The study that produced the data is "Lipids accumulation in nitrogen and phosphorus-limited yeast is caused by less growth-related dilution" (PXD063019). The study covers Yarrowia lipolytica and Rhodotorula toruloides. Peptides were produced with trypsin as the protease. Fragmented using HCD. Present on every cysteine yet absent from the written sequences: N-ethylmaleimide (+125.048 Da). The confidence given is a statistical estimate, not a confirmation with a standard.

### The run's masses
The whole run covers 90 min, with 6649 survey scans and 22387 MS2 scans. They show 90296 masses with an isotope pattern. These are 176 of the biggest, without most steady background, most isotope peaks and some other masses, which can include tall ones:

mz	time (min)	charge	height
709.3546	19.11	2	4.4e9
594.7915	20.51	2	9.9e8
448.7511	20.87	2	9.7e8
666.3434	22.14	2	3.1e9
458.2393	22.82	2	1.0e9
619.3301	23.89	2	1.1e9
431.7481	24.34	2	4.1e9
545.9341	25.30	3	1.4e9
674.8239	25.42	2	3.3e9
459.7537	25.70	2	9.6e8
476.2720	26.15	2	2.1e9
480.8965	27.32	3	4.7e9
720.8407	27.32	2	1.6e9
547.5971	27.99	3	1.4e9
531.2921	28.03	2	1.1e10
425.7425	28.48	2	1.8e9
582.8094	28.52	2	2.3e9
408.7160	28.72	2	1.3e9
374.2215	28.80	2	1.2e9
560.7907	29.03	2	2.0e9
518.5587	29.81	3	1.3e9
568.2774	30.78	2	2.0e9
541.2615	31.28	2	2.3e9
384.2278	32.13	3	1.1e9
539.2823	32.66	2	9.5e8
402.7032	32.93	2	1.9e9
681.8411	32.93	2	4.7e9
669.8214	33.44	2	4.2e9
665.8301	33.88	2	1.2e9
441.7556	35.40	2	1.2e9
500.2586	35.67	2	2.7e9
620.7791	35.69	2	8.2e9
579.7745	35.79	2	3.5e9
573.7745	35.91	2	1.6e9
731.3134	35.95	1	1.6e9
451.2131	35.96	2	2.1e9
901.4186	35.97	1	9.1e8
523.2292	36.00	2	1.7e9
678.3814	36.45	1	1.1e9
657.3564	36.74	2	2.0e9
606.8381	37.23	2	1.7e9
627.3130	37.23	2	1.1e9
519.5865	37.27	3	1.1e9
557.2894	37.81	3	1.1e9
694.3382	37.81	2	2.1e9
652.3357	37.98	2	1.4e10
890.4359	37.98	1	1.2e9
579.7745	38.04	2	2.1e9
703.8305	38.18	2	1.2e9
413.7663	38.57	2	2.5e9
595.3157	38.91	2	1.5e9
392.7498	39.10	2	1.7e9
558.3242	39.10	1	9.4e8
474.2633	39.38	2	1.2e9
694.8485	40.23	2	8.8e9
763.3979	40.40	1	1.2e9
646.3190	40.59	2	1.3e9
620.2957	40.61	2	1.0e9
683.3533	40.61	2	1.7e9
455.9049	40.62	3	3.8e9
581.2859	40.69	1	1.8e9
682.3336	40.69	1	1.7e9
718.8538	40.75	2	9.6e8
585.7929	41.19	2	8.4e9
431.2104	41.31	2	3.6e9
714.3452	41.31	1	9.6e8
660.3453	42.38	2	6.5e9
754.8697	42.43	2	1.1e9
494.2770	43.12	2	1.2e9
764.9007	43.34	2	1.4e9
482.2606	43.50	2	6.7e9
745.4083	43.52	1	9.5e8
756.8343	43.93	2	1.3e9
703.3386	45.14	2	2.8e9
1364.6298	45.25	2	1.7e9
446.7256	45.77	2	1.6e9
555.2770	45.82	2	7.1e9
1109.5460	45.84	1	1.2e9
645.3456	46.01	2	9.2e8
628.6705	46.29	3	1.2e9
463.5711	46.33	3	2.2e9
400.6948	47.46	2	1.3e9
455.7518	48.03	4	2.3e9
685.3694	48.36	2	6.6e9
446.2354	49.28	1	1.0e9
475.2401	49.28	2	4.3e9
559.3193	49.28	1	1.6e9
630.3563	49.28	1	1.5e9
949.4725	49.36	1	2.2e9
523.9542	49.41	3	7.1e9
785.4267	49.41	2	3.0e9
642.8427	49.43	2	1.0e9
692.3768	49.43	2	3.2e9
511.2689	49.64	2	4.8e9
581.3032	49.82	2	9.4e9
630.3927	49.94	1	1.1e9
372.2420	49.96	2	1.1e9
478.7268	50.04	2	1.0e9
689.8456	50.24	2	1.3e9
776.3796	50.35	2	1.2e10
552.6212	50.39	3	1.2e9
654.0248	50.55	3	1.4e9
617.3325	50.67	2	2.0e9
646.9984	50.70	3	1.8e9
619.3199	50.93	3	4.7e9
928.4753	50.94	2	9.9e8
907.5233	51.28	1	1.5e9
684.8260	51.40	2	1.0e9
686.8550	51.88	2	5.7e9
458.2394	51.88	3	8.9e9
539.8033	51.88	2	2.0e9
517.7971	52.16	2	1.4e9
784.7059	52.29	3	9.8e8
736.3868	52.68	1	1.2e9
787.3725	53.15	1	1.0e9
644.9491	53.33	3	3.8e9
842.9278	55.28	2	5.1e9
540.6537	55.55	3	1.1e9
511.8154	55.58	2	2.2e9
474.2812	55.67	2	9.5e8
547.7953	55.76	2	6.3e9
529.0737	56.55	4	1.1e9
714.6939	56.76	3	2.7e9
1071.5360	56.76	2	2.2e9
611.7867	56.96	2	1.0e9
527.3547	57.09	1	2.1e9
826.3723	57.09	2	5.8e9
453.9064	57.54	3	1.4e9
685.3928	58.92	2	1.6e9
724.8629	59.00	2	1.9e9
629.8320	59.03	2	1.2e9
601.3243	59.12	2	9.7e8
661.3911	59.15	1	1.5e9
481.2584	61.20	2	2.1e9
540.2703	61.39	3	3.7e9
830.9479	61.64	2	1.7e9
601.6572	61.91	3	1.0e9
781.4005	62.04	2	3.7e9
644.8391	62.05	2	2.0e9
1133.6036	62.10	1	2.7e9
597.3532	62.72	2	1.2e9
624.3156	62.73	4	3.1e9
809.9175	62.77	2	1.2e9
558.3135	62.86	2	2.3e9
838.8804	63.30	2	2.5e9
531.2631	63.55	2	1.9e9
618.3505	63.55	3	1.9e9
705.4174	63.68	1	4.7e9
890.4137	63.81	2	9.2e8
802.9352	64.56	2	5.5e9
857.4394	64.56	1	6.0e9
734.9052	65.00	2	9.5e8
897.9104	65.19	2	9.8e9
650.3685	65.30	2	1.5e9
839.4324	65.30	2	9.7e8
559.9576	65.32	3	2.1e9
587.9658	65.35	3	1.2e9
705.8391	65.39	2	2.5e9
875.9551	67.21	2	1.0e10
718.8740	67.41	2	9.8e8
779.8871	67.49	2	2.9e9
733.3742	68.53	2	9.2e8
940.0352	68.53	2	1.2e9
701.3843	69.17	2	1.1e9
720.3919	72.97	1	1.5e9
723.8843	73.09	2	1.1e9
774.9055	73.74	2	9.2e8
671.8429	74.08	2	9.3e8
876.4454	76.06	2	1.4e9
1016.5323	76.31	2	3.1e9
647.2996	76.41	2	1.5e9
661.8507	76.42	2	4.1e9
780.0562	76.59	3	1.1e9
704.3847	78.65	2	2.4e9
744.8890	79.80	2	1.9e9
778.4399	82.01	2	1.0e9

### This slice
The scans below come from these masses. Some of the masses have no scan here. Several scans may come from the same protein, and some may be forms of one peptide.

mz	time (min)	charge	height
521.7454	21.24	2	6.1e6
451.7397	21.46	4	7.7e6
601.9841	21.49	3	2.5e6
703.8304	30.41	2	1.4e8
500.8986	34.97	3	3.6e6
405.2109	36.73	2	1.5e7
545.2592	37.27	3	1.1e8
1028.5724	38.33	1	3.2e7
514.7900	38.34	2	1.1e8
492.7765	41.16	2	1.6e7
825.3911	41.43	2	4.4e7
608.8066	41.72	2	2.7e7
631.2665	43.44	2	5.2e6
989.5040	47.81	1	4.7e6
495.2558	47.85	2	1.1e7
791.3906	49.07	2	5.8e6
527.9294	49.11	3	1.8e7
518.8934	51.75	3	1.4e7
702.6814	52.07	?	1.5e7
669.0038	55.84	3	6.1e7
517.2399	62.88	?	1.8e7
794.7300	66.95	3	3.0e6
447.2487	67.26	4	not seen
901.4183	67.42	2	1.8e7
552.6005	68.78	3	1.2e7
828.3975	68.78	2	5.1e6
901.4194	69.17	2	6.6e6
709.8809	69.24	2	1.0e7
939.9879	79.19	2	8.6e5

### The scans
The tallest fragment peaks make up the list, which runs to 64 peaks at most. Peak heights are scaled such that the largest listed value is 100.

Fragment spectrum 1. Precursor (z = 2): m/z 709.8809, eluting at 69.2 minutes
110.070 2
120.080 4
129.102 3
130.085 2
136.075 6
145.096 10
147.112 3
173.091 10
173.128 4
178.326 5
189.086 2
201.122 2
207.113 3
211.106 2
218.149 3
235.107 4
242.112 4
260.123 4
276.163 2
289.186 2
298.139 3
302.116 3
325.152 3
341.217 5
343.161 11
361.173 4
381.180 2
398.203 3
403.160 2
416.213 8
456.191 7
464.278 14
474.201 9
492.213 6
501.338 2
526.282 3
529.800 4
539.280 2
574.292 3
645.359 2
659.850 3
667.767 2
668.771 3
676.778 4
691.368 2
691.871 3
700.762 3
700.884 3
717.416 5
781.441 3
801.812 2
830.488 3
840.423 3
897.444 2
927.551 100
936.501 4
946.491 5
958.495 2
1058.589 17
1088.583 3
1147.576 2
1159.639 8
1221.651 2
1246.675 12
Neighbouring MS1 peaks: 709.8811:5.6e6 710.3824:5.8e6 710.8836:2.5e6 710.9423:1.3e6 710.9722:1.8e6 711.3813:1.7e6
Candidate: TASTMPLSEVLAAK [very high, 99%]
Assigned peaks: 129.102 is y(1)-18, 130.085 is y(1)-17, 145.096 is a(2), 147.112 is y(1), 173.091 is b(2), 189.086 is internal ST, 201.122 is y(2)-17, 218.149 is y(2), 242.112 is b(3)-18, 260.123 is b(3), 289.186 is y(3), 343.161 is b(4)-18, 361.173 is b(4), 464.278 is y(9)(2+), 474.201 is b(5)-18, 492.213 is b(5), 501.338 is y(5), 526.282 is internal PLSEV, 529.800 is y(10)(2+), 700.884 is prec-18(2+), 717.416 is y(7), 830.488 is y(8), 927.551 is y(9), 1058.589 is y(10), 1159.639 is y(11), 1246.675 is y(12)

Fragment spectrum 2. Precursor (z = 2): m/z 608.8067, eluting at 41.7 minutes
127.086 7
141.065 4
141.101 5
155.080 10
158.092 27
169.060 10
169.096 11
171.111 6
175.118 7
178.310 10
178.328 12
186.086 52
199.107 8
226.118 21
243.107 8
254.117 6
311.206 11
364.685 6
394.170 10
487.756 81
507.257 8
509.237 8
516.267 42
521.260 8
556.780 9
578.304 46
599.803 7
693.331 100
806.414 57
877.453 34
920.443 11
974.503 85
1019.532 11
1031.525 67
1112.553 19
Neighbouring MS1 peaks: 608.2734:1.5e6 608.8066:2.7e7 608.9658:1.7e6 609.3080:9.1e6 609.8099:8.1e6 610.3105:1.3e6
Candidate: NAGPALDGQFAR [very high, 99%]
Assigned peaks: 127.086 is internal GP-28, 141.101 is internal PA-28, 155.080 is internal GP, 158.092 is a(2), 169.060 is b(2)-17, 169.096 is internal PA, 175.118 is y(1), 186.086 is b(2), 226.118 is internal AGP, 243.107 is b(3), 394.170 is b(5)-17, 487.756 is y(9)(2+), 507.257 is b(6)-17, 516.267 is y(10)(2+), 578.304 is y(5), 599.803 is prec-18(2+), 693.331 is y(6), 806.414 is y(7), 877.453 is y(8), 974.503 is y(9), 1031.525 is y(10)

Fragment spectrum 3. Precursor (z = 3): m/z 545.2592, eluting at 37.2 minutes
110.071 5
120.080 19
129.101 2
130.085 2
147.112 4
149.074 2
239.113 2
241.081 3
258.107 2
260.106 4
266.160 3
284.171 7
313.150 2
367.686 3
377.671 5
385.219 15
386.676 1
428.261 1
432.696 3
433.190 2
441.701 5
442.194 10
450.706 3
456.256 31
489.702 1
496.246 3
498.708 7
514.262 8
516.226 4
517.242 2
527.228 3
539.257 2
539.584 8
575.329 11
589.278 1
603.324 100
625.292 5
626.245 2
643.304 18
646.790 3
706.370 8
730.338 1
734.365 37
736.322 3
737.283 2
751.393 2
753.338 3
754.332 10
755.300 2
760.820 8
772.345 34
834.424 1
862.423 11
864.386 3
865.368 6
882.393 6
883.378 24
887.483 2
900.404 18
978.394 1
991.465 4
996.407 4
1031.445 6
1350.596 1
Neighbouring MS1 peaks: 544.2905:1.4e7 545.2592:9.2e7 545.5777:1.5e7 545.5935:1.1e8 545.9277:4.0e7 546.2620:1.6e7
Candidate: RLDAFMQEEETHK [very high, 99%]
Assigned peaks: 110.071 is Imm-H, 120.080 is Imm-F, 129.101 is y(1)-18, 130.085 is y(1)-17, 147.112 is y(1), 239.113 is internal TH, 258.107 is internal QE, 260.106 is internal MQ, 266.160 is y(2)-18, 284.171 is y(2), 313.150 is y(5)-18(2+), 367.686 is b(6)(2+), 377.671 is y(6)-18(2+), 385.219 is b(3), 386.676 is y(6)(2+), 428.261 is a(4), 441.701 is y(7)-18(2+), 442.194 is y(7)-17(2+), 450.706 is y(7)(2+), 456.256 is b(4), 514.262 is y(4), 516.226 is y(8)(2+), 539.257 is prec-18(3+), 539.584 is prec-17(3+), 575.329 is a(5), 603.324 is b(5), 643.304 is y(5), 706.370 is a(6), 734.365 is b(6), 754.332 is y(6)-18, 772.345 is y(6), 834.424 is a(7), 862.423 is b(7), 882.393 is y(7)-18, 883.378 is y(7)-17, 900.404 is y(7), 991.465 is b(8), 1031.445 is y(8), 1350.596 is b(11)

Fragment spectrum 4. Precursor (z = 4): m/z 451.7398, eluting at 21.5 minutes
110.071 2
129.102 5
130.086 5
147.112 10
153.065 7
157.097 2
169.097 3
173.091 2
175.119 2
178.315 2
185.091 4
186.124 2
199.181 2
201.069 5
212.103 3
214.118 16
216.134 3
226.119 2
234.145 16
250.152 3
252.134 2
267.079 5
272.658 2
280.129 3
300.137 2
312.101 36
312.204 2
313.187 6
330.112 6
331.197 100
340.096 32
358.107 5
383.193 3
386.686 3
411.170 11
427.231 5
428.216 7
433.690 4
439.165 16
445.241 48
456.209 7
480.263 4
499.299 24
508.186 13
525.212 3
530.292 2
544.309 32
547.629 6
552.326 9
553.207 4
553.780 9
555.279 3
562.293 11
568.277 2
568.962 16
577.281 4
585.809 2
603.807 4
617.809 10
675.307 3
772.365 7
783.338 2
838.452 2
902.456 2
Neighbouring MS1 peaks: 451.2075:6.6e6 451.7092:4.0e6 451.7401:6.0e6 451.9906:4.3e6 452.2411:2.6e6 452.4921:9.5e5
Candidate: VARPAGVGGHGM[+15.9949]QAPQVR [high, 90%]
Assigned peaks: 110.071 is Imm-H, 175.119 is y(1), 250.152 is y(4)(2+), 480.263 is b(11)(2+), 499.299 is y(4), 552.326 is b(6), 553.780 is b(12)(2+), 568.962 is y(17)(3+), 577.281 is y(11)(2+), 617.809 is b(13)(2+), 838.452 is y(8)-64, 902.456 is y(8)
Apparently also in the isolation window: ECVNPSK [z=2] - 147.112 is y(1), 234.145 is y(2), 331.197 is y(3), 358.107 is b(2), 445.241 is y(4), 544.309 is y(5), 772.365 is y(6)

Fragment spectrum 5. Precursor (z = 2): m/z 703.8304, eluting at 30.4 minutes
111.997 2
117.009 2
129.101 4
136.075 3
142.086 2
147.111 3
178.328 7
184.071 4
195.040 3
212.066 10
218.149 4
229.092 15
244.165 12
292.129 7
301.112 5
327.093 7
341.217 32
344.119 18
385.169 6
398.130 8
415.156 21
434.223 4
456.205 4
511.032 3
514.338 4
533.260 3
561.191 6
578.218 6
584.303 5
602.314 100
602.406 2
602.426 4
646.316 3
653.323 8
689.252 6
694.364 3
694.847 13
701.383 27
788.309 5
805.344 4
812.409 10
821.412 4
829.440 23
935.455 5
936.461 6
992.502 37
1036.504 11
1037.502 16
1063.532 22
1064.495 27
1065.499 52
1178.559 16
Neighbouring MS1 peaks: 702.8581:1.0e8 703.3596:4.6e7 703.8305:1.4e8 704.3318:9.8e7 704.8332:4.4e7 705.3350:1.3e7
Candidate: NNDAYQVPATDAK [very high, 99%]
Assigned peaks: 129.101 is y(1)-18, 136.075 is Imm-Y, 147.111 is y(1), 212.066 is b(2)-17, 218.149 is y(2), 229.092 is b(2), 292.129 is internal YQ, 301.112 is internal NDA, 327.093 is b(3)-17, 344.119 is b(3), 385.169 is internal PATD, 398.130 is b(4)-17, 415.156 is b(4), 434.223 is y(4), 456.205 is internal PATDA, 561.191 is b(5)-17, 578.218 is b(5), 584.303 is y(6)-18, 602.314 is y(6), 689.252 is b(6)-17, 701.383 is y(7), 788.309 is b(7)-17, 805.344 is b(7), 812.409 is y(8)-17, 829.440 is y(8), 992.502 is y(9), 1063.532 is y(10), 1178.559 is y(11)

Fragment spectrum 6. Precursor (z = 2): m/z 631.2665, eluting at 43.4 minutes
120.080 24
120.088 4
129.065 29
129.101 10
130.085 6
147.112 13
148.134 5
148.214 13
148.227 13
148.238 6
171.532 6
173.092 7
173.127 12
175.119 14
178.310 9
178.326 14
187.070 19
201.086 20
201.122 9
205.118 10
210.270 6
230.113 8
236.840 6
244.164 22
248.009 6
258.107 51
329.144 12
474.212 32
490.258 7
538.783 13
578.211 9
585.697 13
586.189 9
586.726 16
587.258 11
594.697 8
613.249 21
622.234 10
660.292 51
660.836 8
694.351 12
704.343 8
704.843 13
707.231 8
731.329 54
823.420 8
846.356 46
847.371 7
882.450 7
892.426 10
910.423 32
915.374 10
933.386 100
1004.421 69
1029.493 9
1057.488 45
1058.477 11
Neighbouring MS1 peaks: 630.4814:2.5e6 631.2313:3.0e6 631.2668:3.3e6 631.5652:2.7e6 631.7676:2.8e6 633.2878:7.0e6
Candidate: AGEASDAWCAR [very high, 99%]
Assigned peaks: 129.065 is b(2), 173.092 is internal EA-28, 175.119 is y(1), 187.070 is internal GE, 201.086 is internal EA, 230.113 is a(3), 258.107 is b(3), 329.144 is b(4), 474.212 is y(3), 660.292 is y(4), 731.329 is y(5), 846.356 is y(6), 915.374 is y(7)-18, 933.386 is y(7), 1004.421 is y(8)

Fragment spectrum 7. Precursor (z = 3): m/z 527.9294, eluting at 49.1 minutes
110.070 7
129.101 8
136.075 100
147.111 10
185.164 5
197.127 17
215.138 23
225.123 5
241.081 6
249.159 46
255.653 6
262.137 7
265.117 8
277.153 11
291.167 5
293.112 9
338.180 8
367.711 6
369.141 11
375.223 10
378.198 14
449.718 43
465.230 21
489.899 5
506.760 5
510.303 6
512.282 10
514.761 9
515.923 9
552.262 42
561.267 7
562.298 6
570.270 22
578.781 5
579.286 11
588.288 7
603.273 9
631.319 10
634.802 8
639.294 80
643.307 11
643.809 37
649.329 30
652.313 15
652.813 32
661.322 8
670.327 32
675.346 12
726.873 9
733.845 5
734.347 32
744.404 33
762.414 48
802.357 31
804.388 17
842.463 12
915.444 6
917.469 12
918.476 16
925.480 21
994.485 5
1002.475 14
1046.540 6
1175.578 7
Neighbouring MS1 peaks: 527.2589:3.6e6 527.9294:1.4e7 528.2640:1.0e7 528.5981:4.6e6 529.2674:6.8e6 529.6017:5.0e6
Candidate: ELSLHSLYSSSSGSK [very high, 99%]
Assigned peaks: 110.070 is Imm-H, 129.101 is y(1)-18, 136.075 is Imm-Y, 147.111 is y(1), 215.138 is a(2), 225.123 is b(2)-18, 249.159 is internal LY-28, 277.153 is internal LY, 291.167 is y(3), 338.180 is internal SLH, 378.198 is y(4), 465.230 is y(5), 506.760 is b(9)-18(2+), 552.262 is y(6), 561.267 is y(11)-18(2+), 562.298 is b(5)-18, 570.270 is y(11)(2+), 639.294 is y(7), 649.329 is b(6)-18, 661.322 is y(13)-18(2+), 670.327 is y(13)(2+), 726.873 is y(14)(2+), 762.414 is b(7)-18, 802.357 is y(8), 915.444 is y(9), 925.480 is b(8)-18, 1002.475 is y(10)

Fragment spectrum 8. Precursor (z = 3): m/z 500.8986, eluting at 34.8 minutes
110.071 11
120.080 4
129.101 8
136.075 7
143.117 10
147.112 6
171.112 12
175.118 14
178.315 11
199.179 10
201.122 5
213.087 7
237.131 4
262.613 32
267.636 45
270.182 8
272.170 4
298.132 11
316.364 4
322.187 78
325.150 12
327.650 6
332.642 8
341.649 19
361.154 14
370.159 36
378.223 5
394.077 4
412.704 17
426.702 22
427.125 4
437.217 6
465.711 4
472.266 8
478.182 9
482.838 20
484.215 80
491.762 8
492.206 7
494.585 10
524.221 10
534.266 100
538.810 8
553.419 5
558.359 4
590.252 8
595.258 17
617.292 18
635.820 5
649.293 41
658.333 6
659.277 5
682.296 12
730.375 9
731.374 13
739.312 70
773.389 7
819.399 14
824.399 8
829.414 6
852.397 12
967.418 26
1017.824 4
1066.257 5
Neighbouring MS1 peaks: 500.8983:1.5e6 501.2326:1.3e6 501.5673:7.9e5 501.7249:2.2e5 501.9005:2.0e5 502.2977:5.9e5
Candidate: HRDDASGLDPDFR [very high, 99%]
Assigned peaks: 110.071 is Imm-H, 120.080 is Imm-F, 143.117 is internal GL-28, 171.112 is internal GL, 175.118 is y(1), 213.087 is internal DP, 262.613 is b(4)(2+), 267.636 is y(4)(2+), 298.132 is b(5)(2+), 322.187 is y(2), 325.150 is y(5)(2+), 332.642 is b(6)-18(2+), 341.649 is b(6)(2+), 361.154 is b(7)-18(2+), 370.159 is b(7)(2+), 426.702 is b(8)(2+), 437.217 is y(3), 484.215 is b(9)(2+), 524.221 is b(4), 534.266 is y(4), 590.252 is b(11)(2+), 595.258 is b(5), 649.293 is y(5), 682.296 is b(6), 739.312 is b(7), 819.399 is y(7), 824.399 is a(8), 852.397 is b(8), 967.418 is b(9)

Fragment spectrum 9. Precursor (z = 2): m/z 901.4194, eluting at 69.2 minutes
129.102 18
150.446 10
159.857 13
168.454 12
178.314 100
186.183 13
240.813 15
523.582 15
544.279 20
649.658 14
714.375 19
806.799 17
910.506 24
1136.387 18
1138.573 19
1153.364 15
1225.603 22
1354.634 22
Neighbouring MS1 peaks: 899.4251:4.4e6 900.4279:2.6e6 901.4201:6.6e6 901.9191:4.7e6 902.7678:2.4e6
Candidate: STSATESCPVAVSFYK [high, 90%]
Assigned peaks: 129.102 is y(1)-18, 544.279 is y(4), 714.375 is y(6), 910.506 is y(8), 1138.573 is y(9), 1225.603 is y(10), 1354.634 is y(11)

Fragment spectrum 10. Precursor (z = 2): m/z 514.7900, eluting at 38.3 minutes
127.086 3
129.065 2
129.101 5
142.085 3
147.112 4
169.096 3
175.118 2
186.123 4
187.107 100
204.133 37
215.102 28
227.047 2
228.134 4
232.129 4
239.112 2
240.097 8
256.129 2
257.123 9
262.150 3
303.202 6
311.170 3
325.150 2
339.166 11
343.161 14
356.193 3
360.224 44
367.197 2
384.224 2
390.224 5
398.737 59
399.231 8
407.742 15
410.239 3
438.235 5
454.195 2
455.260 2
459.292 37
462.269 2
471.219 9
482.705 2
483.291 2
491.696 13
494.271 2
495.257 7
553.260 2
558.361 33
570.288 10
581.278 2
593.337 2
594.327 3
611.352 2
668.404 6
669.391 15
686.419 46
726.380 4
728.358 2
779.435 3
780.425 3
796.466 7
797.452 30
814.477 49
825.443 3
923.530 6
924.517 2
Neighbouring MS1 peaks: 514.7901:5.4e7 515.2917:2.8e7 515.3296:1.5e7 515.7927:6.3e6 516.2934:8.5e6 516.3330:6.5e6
Candidate: DVQQVVGVGK [very high, 99%]
Assigned peaks: 129.101 is y(1)-18, 147.112 is y(1), 186.123 is y(2)-18, 187.107 is a(2), 204.133 is y(2), 215.102 is b(2), 228.134 is internal VQ, 257.123 is internal QQ, 303.202 is y(3), 325.150 is b(3)-18, 343.161 is b(3), 356.193 is internal VQQ, 360.224 is y(4), 384.224 is internal QVVG, 399.231 is y(8)-17(2+), 407.742 is y(8)(2+), 454.195 is b(4)-17, 455.260 is internal VQQV, 459.292 is y(5), 471.219 is b(4), 553.260 is b(5)-17, 558.361 is y(6), 570.288 is b(5), 669.391 is y(7)-17, 686.419 is y(7), 726.380 is b(7), 797.452 is y(8)-17, 814.477 is y(8), 825.443 is b(8)

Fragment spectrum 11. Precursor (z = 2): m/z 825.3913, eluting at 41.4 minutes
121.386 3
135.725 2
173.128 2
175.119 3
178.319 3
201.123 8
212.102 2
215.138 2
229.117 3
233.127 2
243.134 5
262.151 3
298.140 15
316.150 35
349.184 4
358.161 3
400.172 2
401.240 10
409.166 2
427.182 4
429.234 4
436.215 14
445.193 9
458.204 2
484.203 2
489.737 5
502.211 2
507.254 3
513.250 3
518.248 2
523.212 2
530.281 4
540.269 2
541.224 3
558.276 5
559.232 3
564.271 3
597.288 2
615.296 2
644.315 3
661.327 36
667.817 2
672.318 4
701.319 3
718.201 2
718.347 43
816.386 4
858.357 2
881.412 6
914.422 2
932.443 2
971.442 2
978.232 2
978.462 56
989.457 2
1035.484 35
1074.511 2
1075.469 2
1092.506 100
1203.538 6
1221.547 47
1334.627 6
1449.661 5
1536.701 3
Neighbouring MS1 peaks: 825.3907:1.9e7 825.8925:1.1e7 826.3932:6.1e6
Candidate: LSDLEGGPYGPGASSSR [very high, 99%]
Assigned peaks: 173.128 is a(2), 175.119 is y(1), 201.123 is b(2), 212.102 is internal GGP, 215.138 is internal LE-28, 229.117 is internal DL, 243.134 is internal LE, 262.151 is y(2), 298.140 is b(3)-18, 316.150 is b(3), 349.184 is y(3), 358.161 is internal DLE, 401.240 is a(4), 429.234 is b(4), 436.215 is y(4), 445.193 is internal SDLE, 489.737 is y(10)(2+), 507.254 is y(5), 518.248 is y(11)(2+), 530.281 is a(5), 540.269 is b(5)-18, 558.276 is b(5), 564.271 is y(6), 597.288 is b(6)-18, 615.296 is b(6), 661.327 is y(7), 667.817 is y(14)(2+), 672.318 is b(7), 701.319 is y(8)-17, 718.347 is y(8), 816.386 is prec-18(2+), 881.412 is y(9), 914.422 is b(9)-18, 932.443 is b(9), 971.442 is b(10)-18, 978.462 is y(10), 989.457 is b(10), 1035.484 is y(11), 1075.469 is y(12)-17, 1092.506 is y(12), 1203.538 is y(13)-18, 1221.547 is y(13), 1334.627 is y(14), 1449.661 is y(15), 1536.701 is y(16)

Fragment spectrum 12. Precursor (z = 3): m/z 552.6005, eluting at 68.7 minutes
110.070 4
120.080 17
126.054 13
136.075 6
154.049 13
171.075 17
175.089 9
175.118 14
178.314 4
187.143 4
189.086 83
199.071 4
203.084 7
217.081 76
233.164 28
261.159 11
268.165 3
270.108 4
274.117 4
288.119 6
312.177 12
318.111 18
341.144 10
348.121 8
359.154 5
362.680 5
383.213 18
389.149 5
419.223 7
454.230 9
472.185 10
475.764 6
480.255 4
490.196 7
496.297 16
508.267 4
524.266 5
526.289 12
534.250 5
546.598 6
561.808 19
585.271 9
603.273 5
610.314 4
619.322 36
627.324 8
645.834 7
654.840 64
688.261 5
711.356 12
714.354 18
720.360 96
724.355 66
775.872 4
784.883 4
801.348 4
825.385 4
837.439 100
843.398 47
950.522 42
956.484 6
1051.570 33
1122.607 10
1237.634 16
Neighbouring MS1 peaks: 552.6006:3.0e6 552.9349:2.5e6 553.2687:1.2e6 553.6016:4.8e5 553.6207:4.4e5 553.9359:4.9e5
Candidate: SEMADATILCIAHR [very high, 99%]
Assigned peaks: 110.070 is Imm-H, 175.089 is internal MA-28, 175.118 is y(1), 189.086 is a(2), 199.071 is b(2)-18, 203.084 is internal MA, 217.081 is b(2), 270.108 is internal DAT-18, 288.119 is internal DAT, 312.177 is y(2), 318.111 is internal MAD, 348.121 is b(3), 359.154 is internal ADAT, 362.680 is y(5)(2+), 383.213 is y(3), 389.149 is internal MADA, 419.223 is y(6)(2+), 475.764 is y(7)(2+), 496.297 is y(4), 526.289 is y(8)(2+), 546.598 is prec-18(3+), 561.808 is y(9)(2+), 610.314 is y(10)-18(2+), 619.322 is y(10)(2+), 645.834 is y(11)-18(2+), 654.840 is y(11)(2+), 688.261 is b(7)-18, 711.356 is y(12)-18(2+), 720.360 is y(12)(2+), 724.355 is y(5), 775.872 is y(13)-18(2+), 784.883 is y(13)(2+), 801.348 is b(8)-18, 837.439 is y(6), 950.522 is y(7), 1051.570 is y(8), 1122.607 is y(9), 1237.634 is y(10)

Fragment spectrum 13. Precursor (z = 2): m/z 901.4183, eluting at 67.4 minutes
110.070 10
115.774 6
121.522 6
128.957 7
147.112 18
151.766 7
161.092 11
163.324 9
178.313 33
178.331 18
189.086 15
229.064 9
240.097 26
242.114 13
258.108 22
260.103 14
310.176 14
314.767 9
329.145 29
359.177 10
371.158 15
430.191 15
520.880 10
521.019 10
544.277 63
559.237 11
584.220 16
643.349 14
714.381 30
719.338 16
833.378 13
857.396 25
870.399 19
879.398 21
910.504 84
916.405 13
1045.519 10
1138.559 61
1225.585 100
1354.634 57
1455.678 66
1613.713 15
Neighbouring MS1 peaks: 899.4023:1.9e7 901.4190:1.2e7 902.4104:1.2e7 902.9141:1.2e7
Same precursor as scan 9, but 2 min earlier. Recurring here: that scan's y(4), y(6), y(8), y(9), y(10) and y(11).
Candidate: STSATESCPVAVSFYK [very high, 99%]
Assigned peaks: 147.112 is y(1), 161.092 is a(2), 189.086 is b(2), 258.108 is b(3)-18, 310.176 is y(2), 329.145 is b(4)-18, 430.191 is b(5)-18, 544.277 is y(4), 559.237 is b(6)-18, 643.349 is y(5), 714.381 is y(6), 719.338 is y(12)-18(2+), 910.504 is y(8), 1138.559 is y(9), 1225.585 is y(10), 1354.634 is y(11), 1455.678 is y(12)

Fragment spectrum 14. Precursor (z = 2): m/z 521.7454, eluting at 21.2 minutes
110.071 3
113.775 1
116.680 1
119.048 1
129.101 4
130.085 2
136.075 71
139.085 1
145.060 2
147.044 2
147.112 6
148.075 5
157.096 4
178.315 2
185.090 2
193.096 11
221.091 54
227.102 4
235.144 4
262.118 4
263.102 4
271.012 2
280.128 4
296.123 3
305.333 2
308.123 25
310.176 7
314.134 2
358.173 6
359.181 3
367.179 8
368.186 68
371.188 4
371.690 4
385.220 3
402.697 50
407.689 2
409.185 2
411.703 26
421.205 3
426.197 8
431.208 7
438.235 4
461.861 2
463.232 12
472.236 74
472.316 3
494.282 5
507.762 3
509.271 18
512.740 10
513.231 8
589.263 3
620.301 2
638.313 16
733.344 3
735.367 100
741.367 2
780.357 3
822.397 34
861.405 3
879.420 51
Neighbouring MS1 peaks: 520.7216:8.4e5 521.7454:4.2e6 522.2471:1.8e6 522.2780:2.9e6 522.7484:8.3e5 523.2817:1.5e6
Candidate: YGSPEAQYK [very high, 99%]
Assigned peaks: 129.101 is y(1)-18, 130.085 is y(1)-17, 136.075 is Imm-Y, 145.060 is internal GS, 147.112 is y(1), 157.096 is internal SP-28, 185.090 is internal SP, 193.096 is a(2), 221.091 is b(2), 227.102 is internal PE, 280.128 is a(3), 296.123 is internal SPE-18, 308.123 is b(3), 310.176 is y(2), 314.134 is internal SPE, 359.181 is y(6)-18(2+), 368.186 is y(6)(2+), 402.697 is y(7)-18(2+), 411.703 is y(7)(2+), 421.205 is y(3)-17, 426.197 is internal PEAQ, 431.208 is y(8)-18(2+), 438.235 is y(3), 509.271 is y(4), 512.740 is prec-18(2+), 513.231 is prec-17(2+), 589.263 is internal PEAQY, 620.301 is y(5)-18, 638.313 is y(5), 735.367 is y(6), 822.397 is y(7), 861.405 is y(8)-18, 879.420 is y(8)

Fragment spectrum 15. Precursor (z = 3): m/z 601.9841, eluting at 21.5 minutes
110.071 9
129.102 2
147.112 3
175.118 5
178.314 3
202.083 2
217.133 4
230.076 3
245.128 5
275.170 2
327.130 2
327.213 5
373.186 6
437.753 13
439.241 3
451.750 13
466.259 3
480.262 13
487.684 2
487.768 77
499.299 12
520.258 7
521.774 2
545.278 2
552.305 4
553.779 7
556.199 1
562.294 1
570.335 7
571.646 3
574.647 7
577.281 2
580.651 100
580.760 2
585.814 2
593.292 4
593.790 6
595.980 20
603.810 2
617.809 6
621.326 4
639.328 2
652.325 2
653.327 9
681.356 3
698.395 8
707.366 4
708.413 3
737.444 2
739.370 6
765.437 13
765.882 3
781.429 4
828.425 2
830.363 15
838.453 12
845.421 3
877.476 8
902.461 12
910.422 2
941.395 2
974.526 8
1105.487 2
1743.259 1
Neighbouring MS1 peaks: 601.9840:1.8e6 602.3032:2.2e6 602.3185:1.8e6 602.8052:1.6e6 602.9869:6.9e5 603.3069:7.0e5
Same neutral mass as scan 4, in a different charge state and at about the same time. The peaks in common include scan 4's b(11)(2+), b(12)(2+), b(13)(2+), y(1), y(4) and y(11)(2+).
Candidate: VARPAGVGGHGM[+15.9949]QAPQVR [very high, 99%]
Assigned peaks: 110.071 is Imm-H, 175.118 is y(1), 327.213 is b(3), 451.750 is b(10)(2+), 480.262 is b(11)(2+), 499.299 is y(4), 520.258 is y(9)(2+), 545.278 is y(11)-64(2+), 553.779 is b(12)(2+), 570.335 is y(5), 577.281 is y(11)(2+), 580.651 is prec-64(3+), 595.980 is prec-18(3+), 617.809 is b(13)(2+), 653.327 is b(14)(2+), 698.395 is y(6), 707.366 is y(15)-64(2+), 708.413 is b(8), 737.444 is a(9), 739.370 is y(15)(2+), 765.437 is b(9), 765.882 is b(16)(2+), 781.429 is y(7)-64, 838.453 is y(8)-64, 845.421 is y(7)

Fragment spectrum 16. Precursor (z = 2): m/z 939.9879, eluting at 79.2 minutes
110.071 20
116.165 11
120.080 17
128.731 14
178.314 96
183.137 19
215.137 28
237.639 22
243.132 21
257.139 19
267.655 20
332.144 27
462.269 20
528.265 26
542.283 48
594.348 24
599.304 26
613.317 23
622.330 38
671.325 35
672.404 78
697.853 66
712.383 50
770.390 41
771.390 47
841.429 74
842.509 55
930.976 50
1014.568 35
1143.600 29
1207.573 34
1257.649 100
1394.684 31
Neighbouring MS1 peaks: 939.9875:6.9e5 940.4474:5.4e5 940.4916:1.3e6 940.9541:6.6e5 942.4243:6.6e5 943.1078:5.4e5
Candidate: [-17.0265]-QIIFHNEGDGLPITSVR [very high, 99%]
Assigned peaks: 110.071 is Imm-H, 120.080 is Imm-F, 215.137 is internal IT, 462.269 is y(4), 622.330 is b(5), 672.404 is y(6), 697.853 is y(13)(2+), 771.390 is y(14)(2+), 842.509 is y(8), 930.976 is prec-18(2+), 1014.568 is y(10), 1143.600 is y(11), 1207.573 is b(11), 1257.649 is y(12), 1394.684 is y(13)

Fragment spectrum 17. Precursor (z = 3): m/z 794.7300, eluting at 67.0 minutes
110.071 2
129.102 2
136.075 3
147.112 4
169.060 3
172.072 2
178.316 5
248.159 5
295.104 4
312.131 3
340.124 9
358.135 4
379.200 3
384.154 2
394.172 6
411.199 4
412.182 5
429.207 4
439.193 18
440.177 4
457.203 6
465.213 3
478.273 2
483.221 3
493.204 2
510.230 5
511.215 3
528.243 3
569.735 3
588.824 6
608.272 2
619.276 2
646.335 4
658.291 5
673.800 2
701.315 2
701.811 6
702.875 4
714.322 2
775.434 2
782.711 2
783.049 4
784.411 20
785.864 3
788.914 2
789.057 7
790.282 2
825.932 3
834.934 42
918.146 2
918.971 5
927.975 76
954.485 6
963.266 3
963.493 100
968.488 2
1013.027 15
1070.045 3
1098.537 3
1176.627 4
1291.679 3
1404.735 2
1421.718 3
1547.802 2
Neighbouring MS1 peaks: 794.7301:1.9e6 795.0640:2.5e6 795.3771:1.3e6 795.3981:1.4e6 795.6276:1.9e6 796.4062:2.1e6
Candidate: EGGNVAWTYLDSTGRPTVVMTK [very high, 99%]
Assigned peaks: 129.102 is y(1)-18, 136.075 is Imm-Y, 147.112 is y(1), 169.060 is b(2)-18, 172.072 is internal GN, 248.159 is y(2), 340.124 is b(4)-18, 358.135 is b(4), 379.200 is y(3), 429.207 is a(5), 439.193 is b(5)-18, 440.177 is b(5)-17, 457.203 is b(5), 478.273 is y(4), 510.230 is b(6)-18, 511.215 is b(6)-17, 528.243 is b(6), 588.824 is y(11)(2+), 646.335 is y(12)(2+), 702.875 is y(13)(2+), 714.322 is b(7), 775.434 is y(7), 784.411 is y(14)(2+), 789.057 is prec-17(3+), 825.932 is y(15)-18(2+), 834.934 is y(15)(2+), 918.971 is y(16)-18(2+), 927.975 is y(16)(2+), 954.485 is y(17)-18(2+), 963.493 is y(17)(2+), 1013.027 is y(18)(2+), 1070.045 is y(19)(2+), 1176.627 is y(11), 1291.679 is y(12), 1404.735 is y(13)

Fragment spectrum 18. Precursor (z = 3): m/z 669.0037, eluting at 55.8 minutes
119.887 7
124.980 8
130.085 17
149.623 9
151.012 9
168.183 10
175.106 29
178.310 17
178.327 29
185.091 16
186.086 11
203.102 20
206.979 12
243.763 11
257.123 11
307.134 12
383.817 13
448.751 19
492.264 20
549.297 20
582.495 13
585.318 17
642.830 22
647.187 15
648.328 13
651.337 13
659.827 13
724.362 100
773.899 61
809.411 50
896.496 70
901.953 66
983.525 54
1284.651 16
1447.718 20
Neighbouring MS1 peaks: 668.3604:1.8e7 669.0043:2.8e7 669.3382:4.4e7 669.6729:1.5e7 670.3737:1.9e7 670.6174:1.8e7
Candidate: TTGQAVYDSVSPLHSLSSR [very high, 99%]
Assigned peaks: 175.106 is a(2), 185.091 is b(2)-18, 186.086 is internal GQ, 203.102 is b(2), 257.123 is internal GQA, 448.751 is y(8)(2+), 492.264 is y(9)(2+), 549.297 is y(5), 585.318 is y(11)(2+), 642.830 is y(12)(2+), 724.362 is y(13)(2+), 773.899 is y(14)(2+), 809.411 is y(15)(2+), 896.496 is y(8), 901.953 is y(17)(2+), 983.525 is y(9), 1284.651 is y(12), 1447.718 is y(13)

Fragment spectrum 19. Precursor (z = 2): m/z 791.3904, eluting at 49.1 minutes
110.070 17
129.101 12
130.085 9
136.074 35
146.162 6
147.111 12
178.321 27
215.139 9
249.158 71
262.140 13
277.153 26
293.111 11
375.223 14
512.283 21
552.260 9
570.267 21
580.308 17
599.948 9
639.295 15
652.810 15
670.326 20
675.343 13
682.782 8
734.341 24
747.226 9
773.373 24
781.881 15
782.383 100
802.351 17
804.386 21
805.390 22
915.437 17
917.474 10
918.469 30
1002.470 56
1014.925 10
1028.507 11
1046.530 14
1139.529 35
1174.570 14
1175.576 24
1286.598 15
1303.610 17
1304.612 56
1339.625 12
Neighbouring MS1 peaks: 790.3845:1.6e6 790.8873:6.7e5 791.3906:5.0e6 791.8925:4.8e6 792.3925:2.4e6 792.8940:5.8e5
The same neutral mass as scan 7, in a different charge state and at about the same time. The peaks in common include that scan's y(1), y(6), y(7), y(8), y(9), y(10), y(11)(2+) and y(13)(2+).
Candidate: ELSLHSLYSSSSGSK [very high, 99%]
Assigned peaks: 110.070 is Imm-H, 129.101 is y(1)-18, 130.085 is y(1)-17, 136.074 is Imm-Y, 147.111 is y(1), 215.139 is a(2), 249.158 is internal LY-28, 277.153 is internal LY, 552.260 is y(6), 570.267 is y(11)(2+), 580.308 is b(5), 639.295 is y(7), 670.326 is y(13)(2+), 782.383 is prec-18(2+), 802.351 is y(8), 915.437 is y(9), 1002.470 is y(10), 1139.529 is y(11), 1339.625 is y(13)

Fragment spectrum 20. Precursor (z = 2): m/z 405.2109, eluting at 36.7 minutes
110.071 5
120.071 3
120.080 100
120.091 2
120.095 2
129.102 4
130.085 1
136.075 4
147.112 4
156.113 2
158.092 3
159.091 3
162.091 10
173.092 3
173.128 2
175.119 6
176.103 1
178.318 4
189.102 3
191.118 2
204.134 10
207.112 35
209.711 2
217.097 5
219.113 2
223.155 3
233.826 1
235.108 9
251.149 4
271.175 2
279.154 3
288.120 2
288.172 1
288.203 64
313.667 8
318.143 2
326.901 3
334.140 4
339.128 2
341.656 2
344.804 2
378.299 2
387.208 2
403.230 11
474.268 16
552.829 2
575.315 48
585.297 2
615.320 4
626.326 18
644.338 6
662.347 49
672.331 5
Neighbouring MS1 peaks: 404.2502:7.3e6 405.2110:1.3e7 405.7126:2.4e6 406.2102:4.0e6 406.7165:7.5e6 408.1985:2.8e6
Candidate: FSTADLR [very high, 98%]
Assigned peaks: 120.080 is Imm-F, 158.092 is y(1)-17, 173.092 is internal TA, 175.119 is y(1), 207.112 is a(2), 217.097 is b(2)-18, 235.108 is b(2), 271.175 is y(2)-17, 279.154 is y(5)-18(2+), 288.120 is internal TAD, 288.203 is y(2), 318.143 is b(3)-18, 403.230 is y(3), 474.268 is y(4), 575.315 is y(5), 644.338 is y(6)-18, 662.347 is y(6)

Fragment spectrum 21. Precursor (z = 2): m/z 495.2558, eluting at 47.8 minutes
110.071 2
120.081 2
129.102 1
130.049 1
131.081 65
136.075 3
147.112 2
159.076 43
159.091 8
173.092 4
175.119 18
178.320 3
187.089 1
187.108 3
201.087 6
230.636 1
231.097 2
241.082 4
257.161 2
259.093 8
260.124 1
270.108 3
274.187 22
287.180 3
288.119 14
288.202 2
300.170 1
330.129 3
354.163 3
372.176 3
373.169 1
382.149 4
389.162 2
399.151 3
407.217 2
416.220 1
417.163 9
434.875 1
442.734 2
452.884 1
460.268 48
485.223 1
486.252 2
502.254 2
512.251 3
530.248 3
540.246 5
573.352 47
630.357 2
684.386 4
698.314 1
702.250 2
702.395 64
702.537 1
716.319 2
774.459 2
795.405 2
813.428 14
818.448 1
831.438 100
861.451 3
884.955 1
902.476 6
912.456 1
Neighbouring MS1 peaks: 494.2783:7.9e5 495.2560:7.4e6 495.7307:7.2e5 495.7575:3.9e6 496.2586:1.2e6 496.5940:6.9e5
Candidate: SAEELWVR [very high, 99%]
Assigned peaks: 131.081 is a(2), 159.076 is b(2), 159.091 is Imm-W, 173.092 is internal AE-28, 175.119 is y(1), 201.087 is internal AE, 231.097 is internal EE-28, 241.082 is internal EE-18, 257.161 is y(2)-17, 259.093 is internal EE, 260.124 is a(3), 270.108 is b(3)-18, 274.187 is y(2), 287.180 is y(4)(2+), 288.119 is b(3), 300.170 is internal LW, 330.129 is internal AEE, 372.176 is internal EEL, 399.151 is b(4)-18, 407.217 is y(6)-18(2+), 416.220 is y(6)(2+), 417.163 is b(4), 442.734 is y(7)-18(2+), 460.268 is y(3), 486.252 is prec-18(2+), 502.254 is a(5), 530.248 is b(5), 573.352 is y(4), 684.386 is y(5)-18, 698.314 is b(6)-18, 702.395 is y(5), 813.428 is y(6)-18, 831.438 is y(6), 902.476 is y(7)

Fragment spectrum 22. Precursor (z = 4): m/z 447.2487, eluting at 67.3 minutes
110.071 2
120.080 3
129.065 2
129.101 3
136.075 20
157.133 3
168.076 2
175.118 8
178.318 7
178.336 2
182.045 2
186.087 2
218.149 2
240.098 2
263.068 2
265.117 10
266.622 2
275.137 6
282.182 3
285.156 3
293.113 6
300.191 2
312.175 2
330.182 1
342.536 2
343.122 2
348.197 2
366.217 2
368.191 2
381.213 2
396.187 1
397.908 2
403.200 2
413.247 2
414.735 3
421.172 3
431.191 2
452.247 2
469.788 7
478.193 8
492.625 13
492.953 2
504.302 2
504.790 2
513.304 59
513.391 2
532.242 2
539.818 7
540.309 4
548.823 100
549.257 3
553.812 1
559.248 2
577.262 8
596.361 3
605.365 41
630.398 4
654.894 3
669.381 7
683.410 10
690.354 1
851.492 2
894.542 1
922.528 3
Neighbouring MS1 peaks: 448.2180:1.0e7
Candidate: YEQGVLASIRPFLHR [very high, 99%]
Assigned peaks: 110.071 is Imm-H, 120.080 is Imm-F, 136.075 is Imm-Y, 175.118 is y(1), 186.087 is internal QG, 265.117 is a(2), 285.156 is internal QGV, 293.113 is b(2), 312.175 is y(2), 342.536 is y(8)(3+), 366.217 is y(9)(3+), 413.247 is y(6)(2+), 421.172 is b(3), 469.788 is y(7)(2+), 478.193 is b(4), 504.302 is y(8)-18(2+), 504.790 is y(8)-17(2+), 513.304 is y(8)(2+), 539.818 is y(9)-18(2+), 540.309 is y(9)-17(2+), 548.823 is y(9)(2+), 559.248 is b(5)-18, 577.262 is b(5), 596.361 is y(10)-18(2+), 605.365 is y(10)(2+), 654.894 is y(11)(2+), 669.381 is y(5), 683.410 is y(12)(2+)

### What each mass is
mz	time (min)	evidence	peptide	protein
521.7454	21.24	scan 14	YGSPEAQYK	BY PROTMAP: gi|472581057|gb|EMS18812.1| ubiquitin-protein ligase Sel1/Ubx2 [Rhodosporidium toruloides NP11] gi|647403173|emb|CDR49331.1| RHTO0S25e01464g1_1 [Rhodosporidium toruloides] (A0A0K3CJR6)
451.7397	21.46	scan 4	VARPAGVGGHGM[+15.9949]QAPQVR	RNA helicase (A0A0K3CR90)
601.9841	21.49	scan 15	VARPAGVGGHGM[+15.9949]QAPQVR	RNA helicase (A0A0K3CR90)
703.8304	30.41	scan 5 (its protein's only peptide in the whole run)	NNDAYQVPATDAK	Nucleolar protein 12 (A0A2T0AF61) (rests on one peptide)
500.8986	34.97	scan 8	HRDDASGLDPDFR	Proteophosphoglycan ppg4 (A0A2S9ZYB9)
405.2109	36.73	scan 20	FSTADLR	Proteophosphoglycan ppg4 (A0A2S9ZYB9)
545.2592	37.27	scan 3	RLDAFMQEEETHK	Putative ATP-binding cassette ABC transporter (A0A0K3CG85)
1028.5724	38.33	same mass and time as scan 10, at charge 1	DVQQVVGVGK	Putative ATP-binding cassette ABC transporter (A0A0K3CG85)
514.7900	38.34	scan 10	DVQQVVGVGK	Putative ATP-binding cassette ABC transporter (A0A0K3CG85)
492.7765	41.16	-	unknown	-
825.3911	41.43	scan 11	LSDLEGGPYGPGASSSR	BY PROTMAP: gi|472581057|gb|EMS18812.1| ubiquitin-protein ligase Sel1/Ubx2 [Rhodosporidium toruloides NP11] gi|647403173|emb|CDR49331.1| RHTO0S25e01464g1_1 [Rhodosporidium toruloides] (A0A0K3CJR6)
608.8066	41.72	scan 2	NAGPALDGQFAR	Dolichyl-diphosphooligosaccharide--protein glycosyltransferase subunit 1 (A0A0K3CAT3)
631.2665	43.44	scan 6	AGEASDAWCAR	Putative ATP-binding cassette ABC transporter (A0A0K3CG85)
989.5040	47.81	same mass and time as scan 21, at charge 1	SAEELWVR	[RNA-polymerase]-subunit kinase (A0A0K3C5P9)
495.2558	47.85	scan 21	SAEELWVR	[RNA-polymerase]-subunit kinase (A0A0K3C5P9)
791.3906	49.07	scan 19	ELSLHSLYSSSSGSK	Putative ATP-binding cassette ABC transporter (A0A0K3CG85)
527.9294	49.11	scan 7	ELSLHSLYSSSSGSK	Putative ATP-binding cassette ABC transporter (A0A0K3CG85)
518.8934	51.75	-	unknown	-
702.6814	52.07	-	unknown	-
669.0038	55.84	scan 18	TTGQAVYDSVSPLHSLSSR	FGENESH: predicted gene_9.296 protein (A0A0K3CH91)
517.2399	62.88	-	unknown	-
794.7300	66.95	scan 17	EGGNVAWTYLDSTGRPTVVMTK	Dolichyl-diphosphooligosaccharide--protein glycosyltransferase subunit 1 (A0A0K3CAT3)
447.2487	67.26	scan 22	YEQGVLASIRPFLHR	FGENESH: predicted gene_9.296 protein (A0A0K3CH91)
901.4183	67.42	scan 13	STSATESCPVAVSFYK	BY PROTMAP: gi|472581057|gb|EMS18812.1| ubiquitin-protein ligase Sel1/Ubx2 [Rhodosporidium toruloides NP11] gi|647403173|emb|CDR49331.1| RHTO0S25e01464g1_1 [Rhodosporidium toruloides] (A0A0K3CJR6)
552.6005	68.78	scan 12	SEMADATILCIAHR	Putative ATP-binding cassette ABC transporter (A0A0K3CG85)
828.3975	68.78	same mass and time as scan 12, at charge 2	SEMADATILCIAHR	Putative ATP-binding cassette ABC transporter (A0A0K3CG85)
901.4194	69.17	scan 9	STSATESCPVAVSFYK	BY PROTMAP: gi|472581057|gb|EMS18812.1| ubiquitin-protein ligase Sel1/Ubx2 [Rhodosporidium toruloides NP11] gi|647403173|emb|CDR49331.1| RHTO0S25e01464g1_1 [Rhodosporidium toruloides] (A0A0K3CJR6)
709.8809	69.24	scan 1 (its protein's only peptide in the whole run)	TASTMPLSEVLAAK	BY PROTMAP: gi|342319738|gb|EGU11685.1| RhoA GTPase effector DIA/Diaphanous [Rhodotorula glutinis ATCC 204091] (A0A0K3CD19) (rests on one peptide)
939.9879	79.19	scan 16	[-17.0265]-QIIFHNEGDGLPITSVR	[RNA-polymerase]-subunit kinase (A0A0K3C5P9)

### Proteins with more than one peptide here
- Scans 2 and 17: 2 peptides of Dolichyl-diphosphooligosaccharide--protein glycosyltransferase subunit 1 (FGENESH: predicted gene_3.69, A0A0K3CAT3). These scans cover residues 266-277 and 440-461 of its 515 residues.
- Scans 3, 6, 7, 10, 12 and 19: 5 peptides of Putative ATP-binding cassette ABC transporter (FGENESH: predicted gene_6.318, A0A0K3CG85). These scans cover residues 12-22, 768-780, 1691-1704, 2073-2082 and 2124-2138 of its 2179 residues.
- Scans 8 and 20: 2 peptides of Proteophosphoglycan ppg4 (AAT19DRAFT_10915, A0A2S9ZYB9). These scans cover residues 223-235 and 369-375 of its 731 residues.
- Scans 9, 11, 13 and 14: 3 peptides of BY PROTMAP: gi|472581057|gb|EMS18812.1| ubiquitin-protein ligase Sel1/Ubx2 [Rhodosporidium toruloides NP11] gi|647403173|emb|CDR49331.1| RHTO0S25e01464g1_1 [Rhodosporidium toruloides] (FGENESH: predicted gene_9.370, A0A0K3CJR6). These scans cover residues 275-283, 376-392 and 662-677 of its 1080 residues.
- Scans 16 and 21: 2 peptides of [RNA-polymerase]-subunit kinase (FGENESH: predicted gene_2.54, A0A0K3C5P9). These scans cover residues 555-562 and 659-675 of its 1060 residues.
- Scans 18 and 22: 2 peptides of FGENESH: predicted gene_9.296 protein (FGENESH: predicted gene_9.296, A0A0K3CH91). These scans cover residues 19-37 and 88-102 of its 223 residues.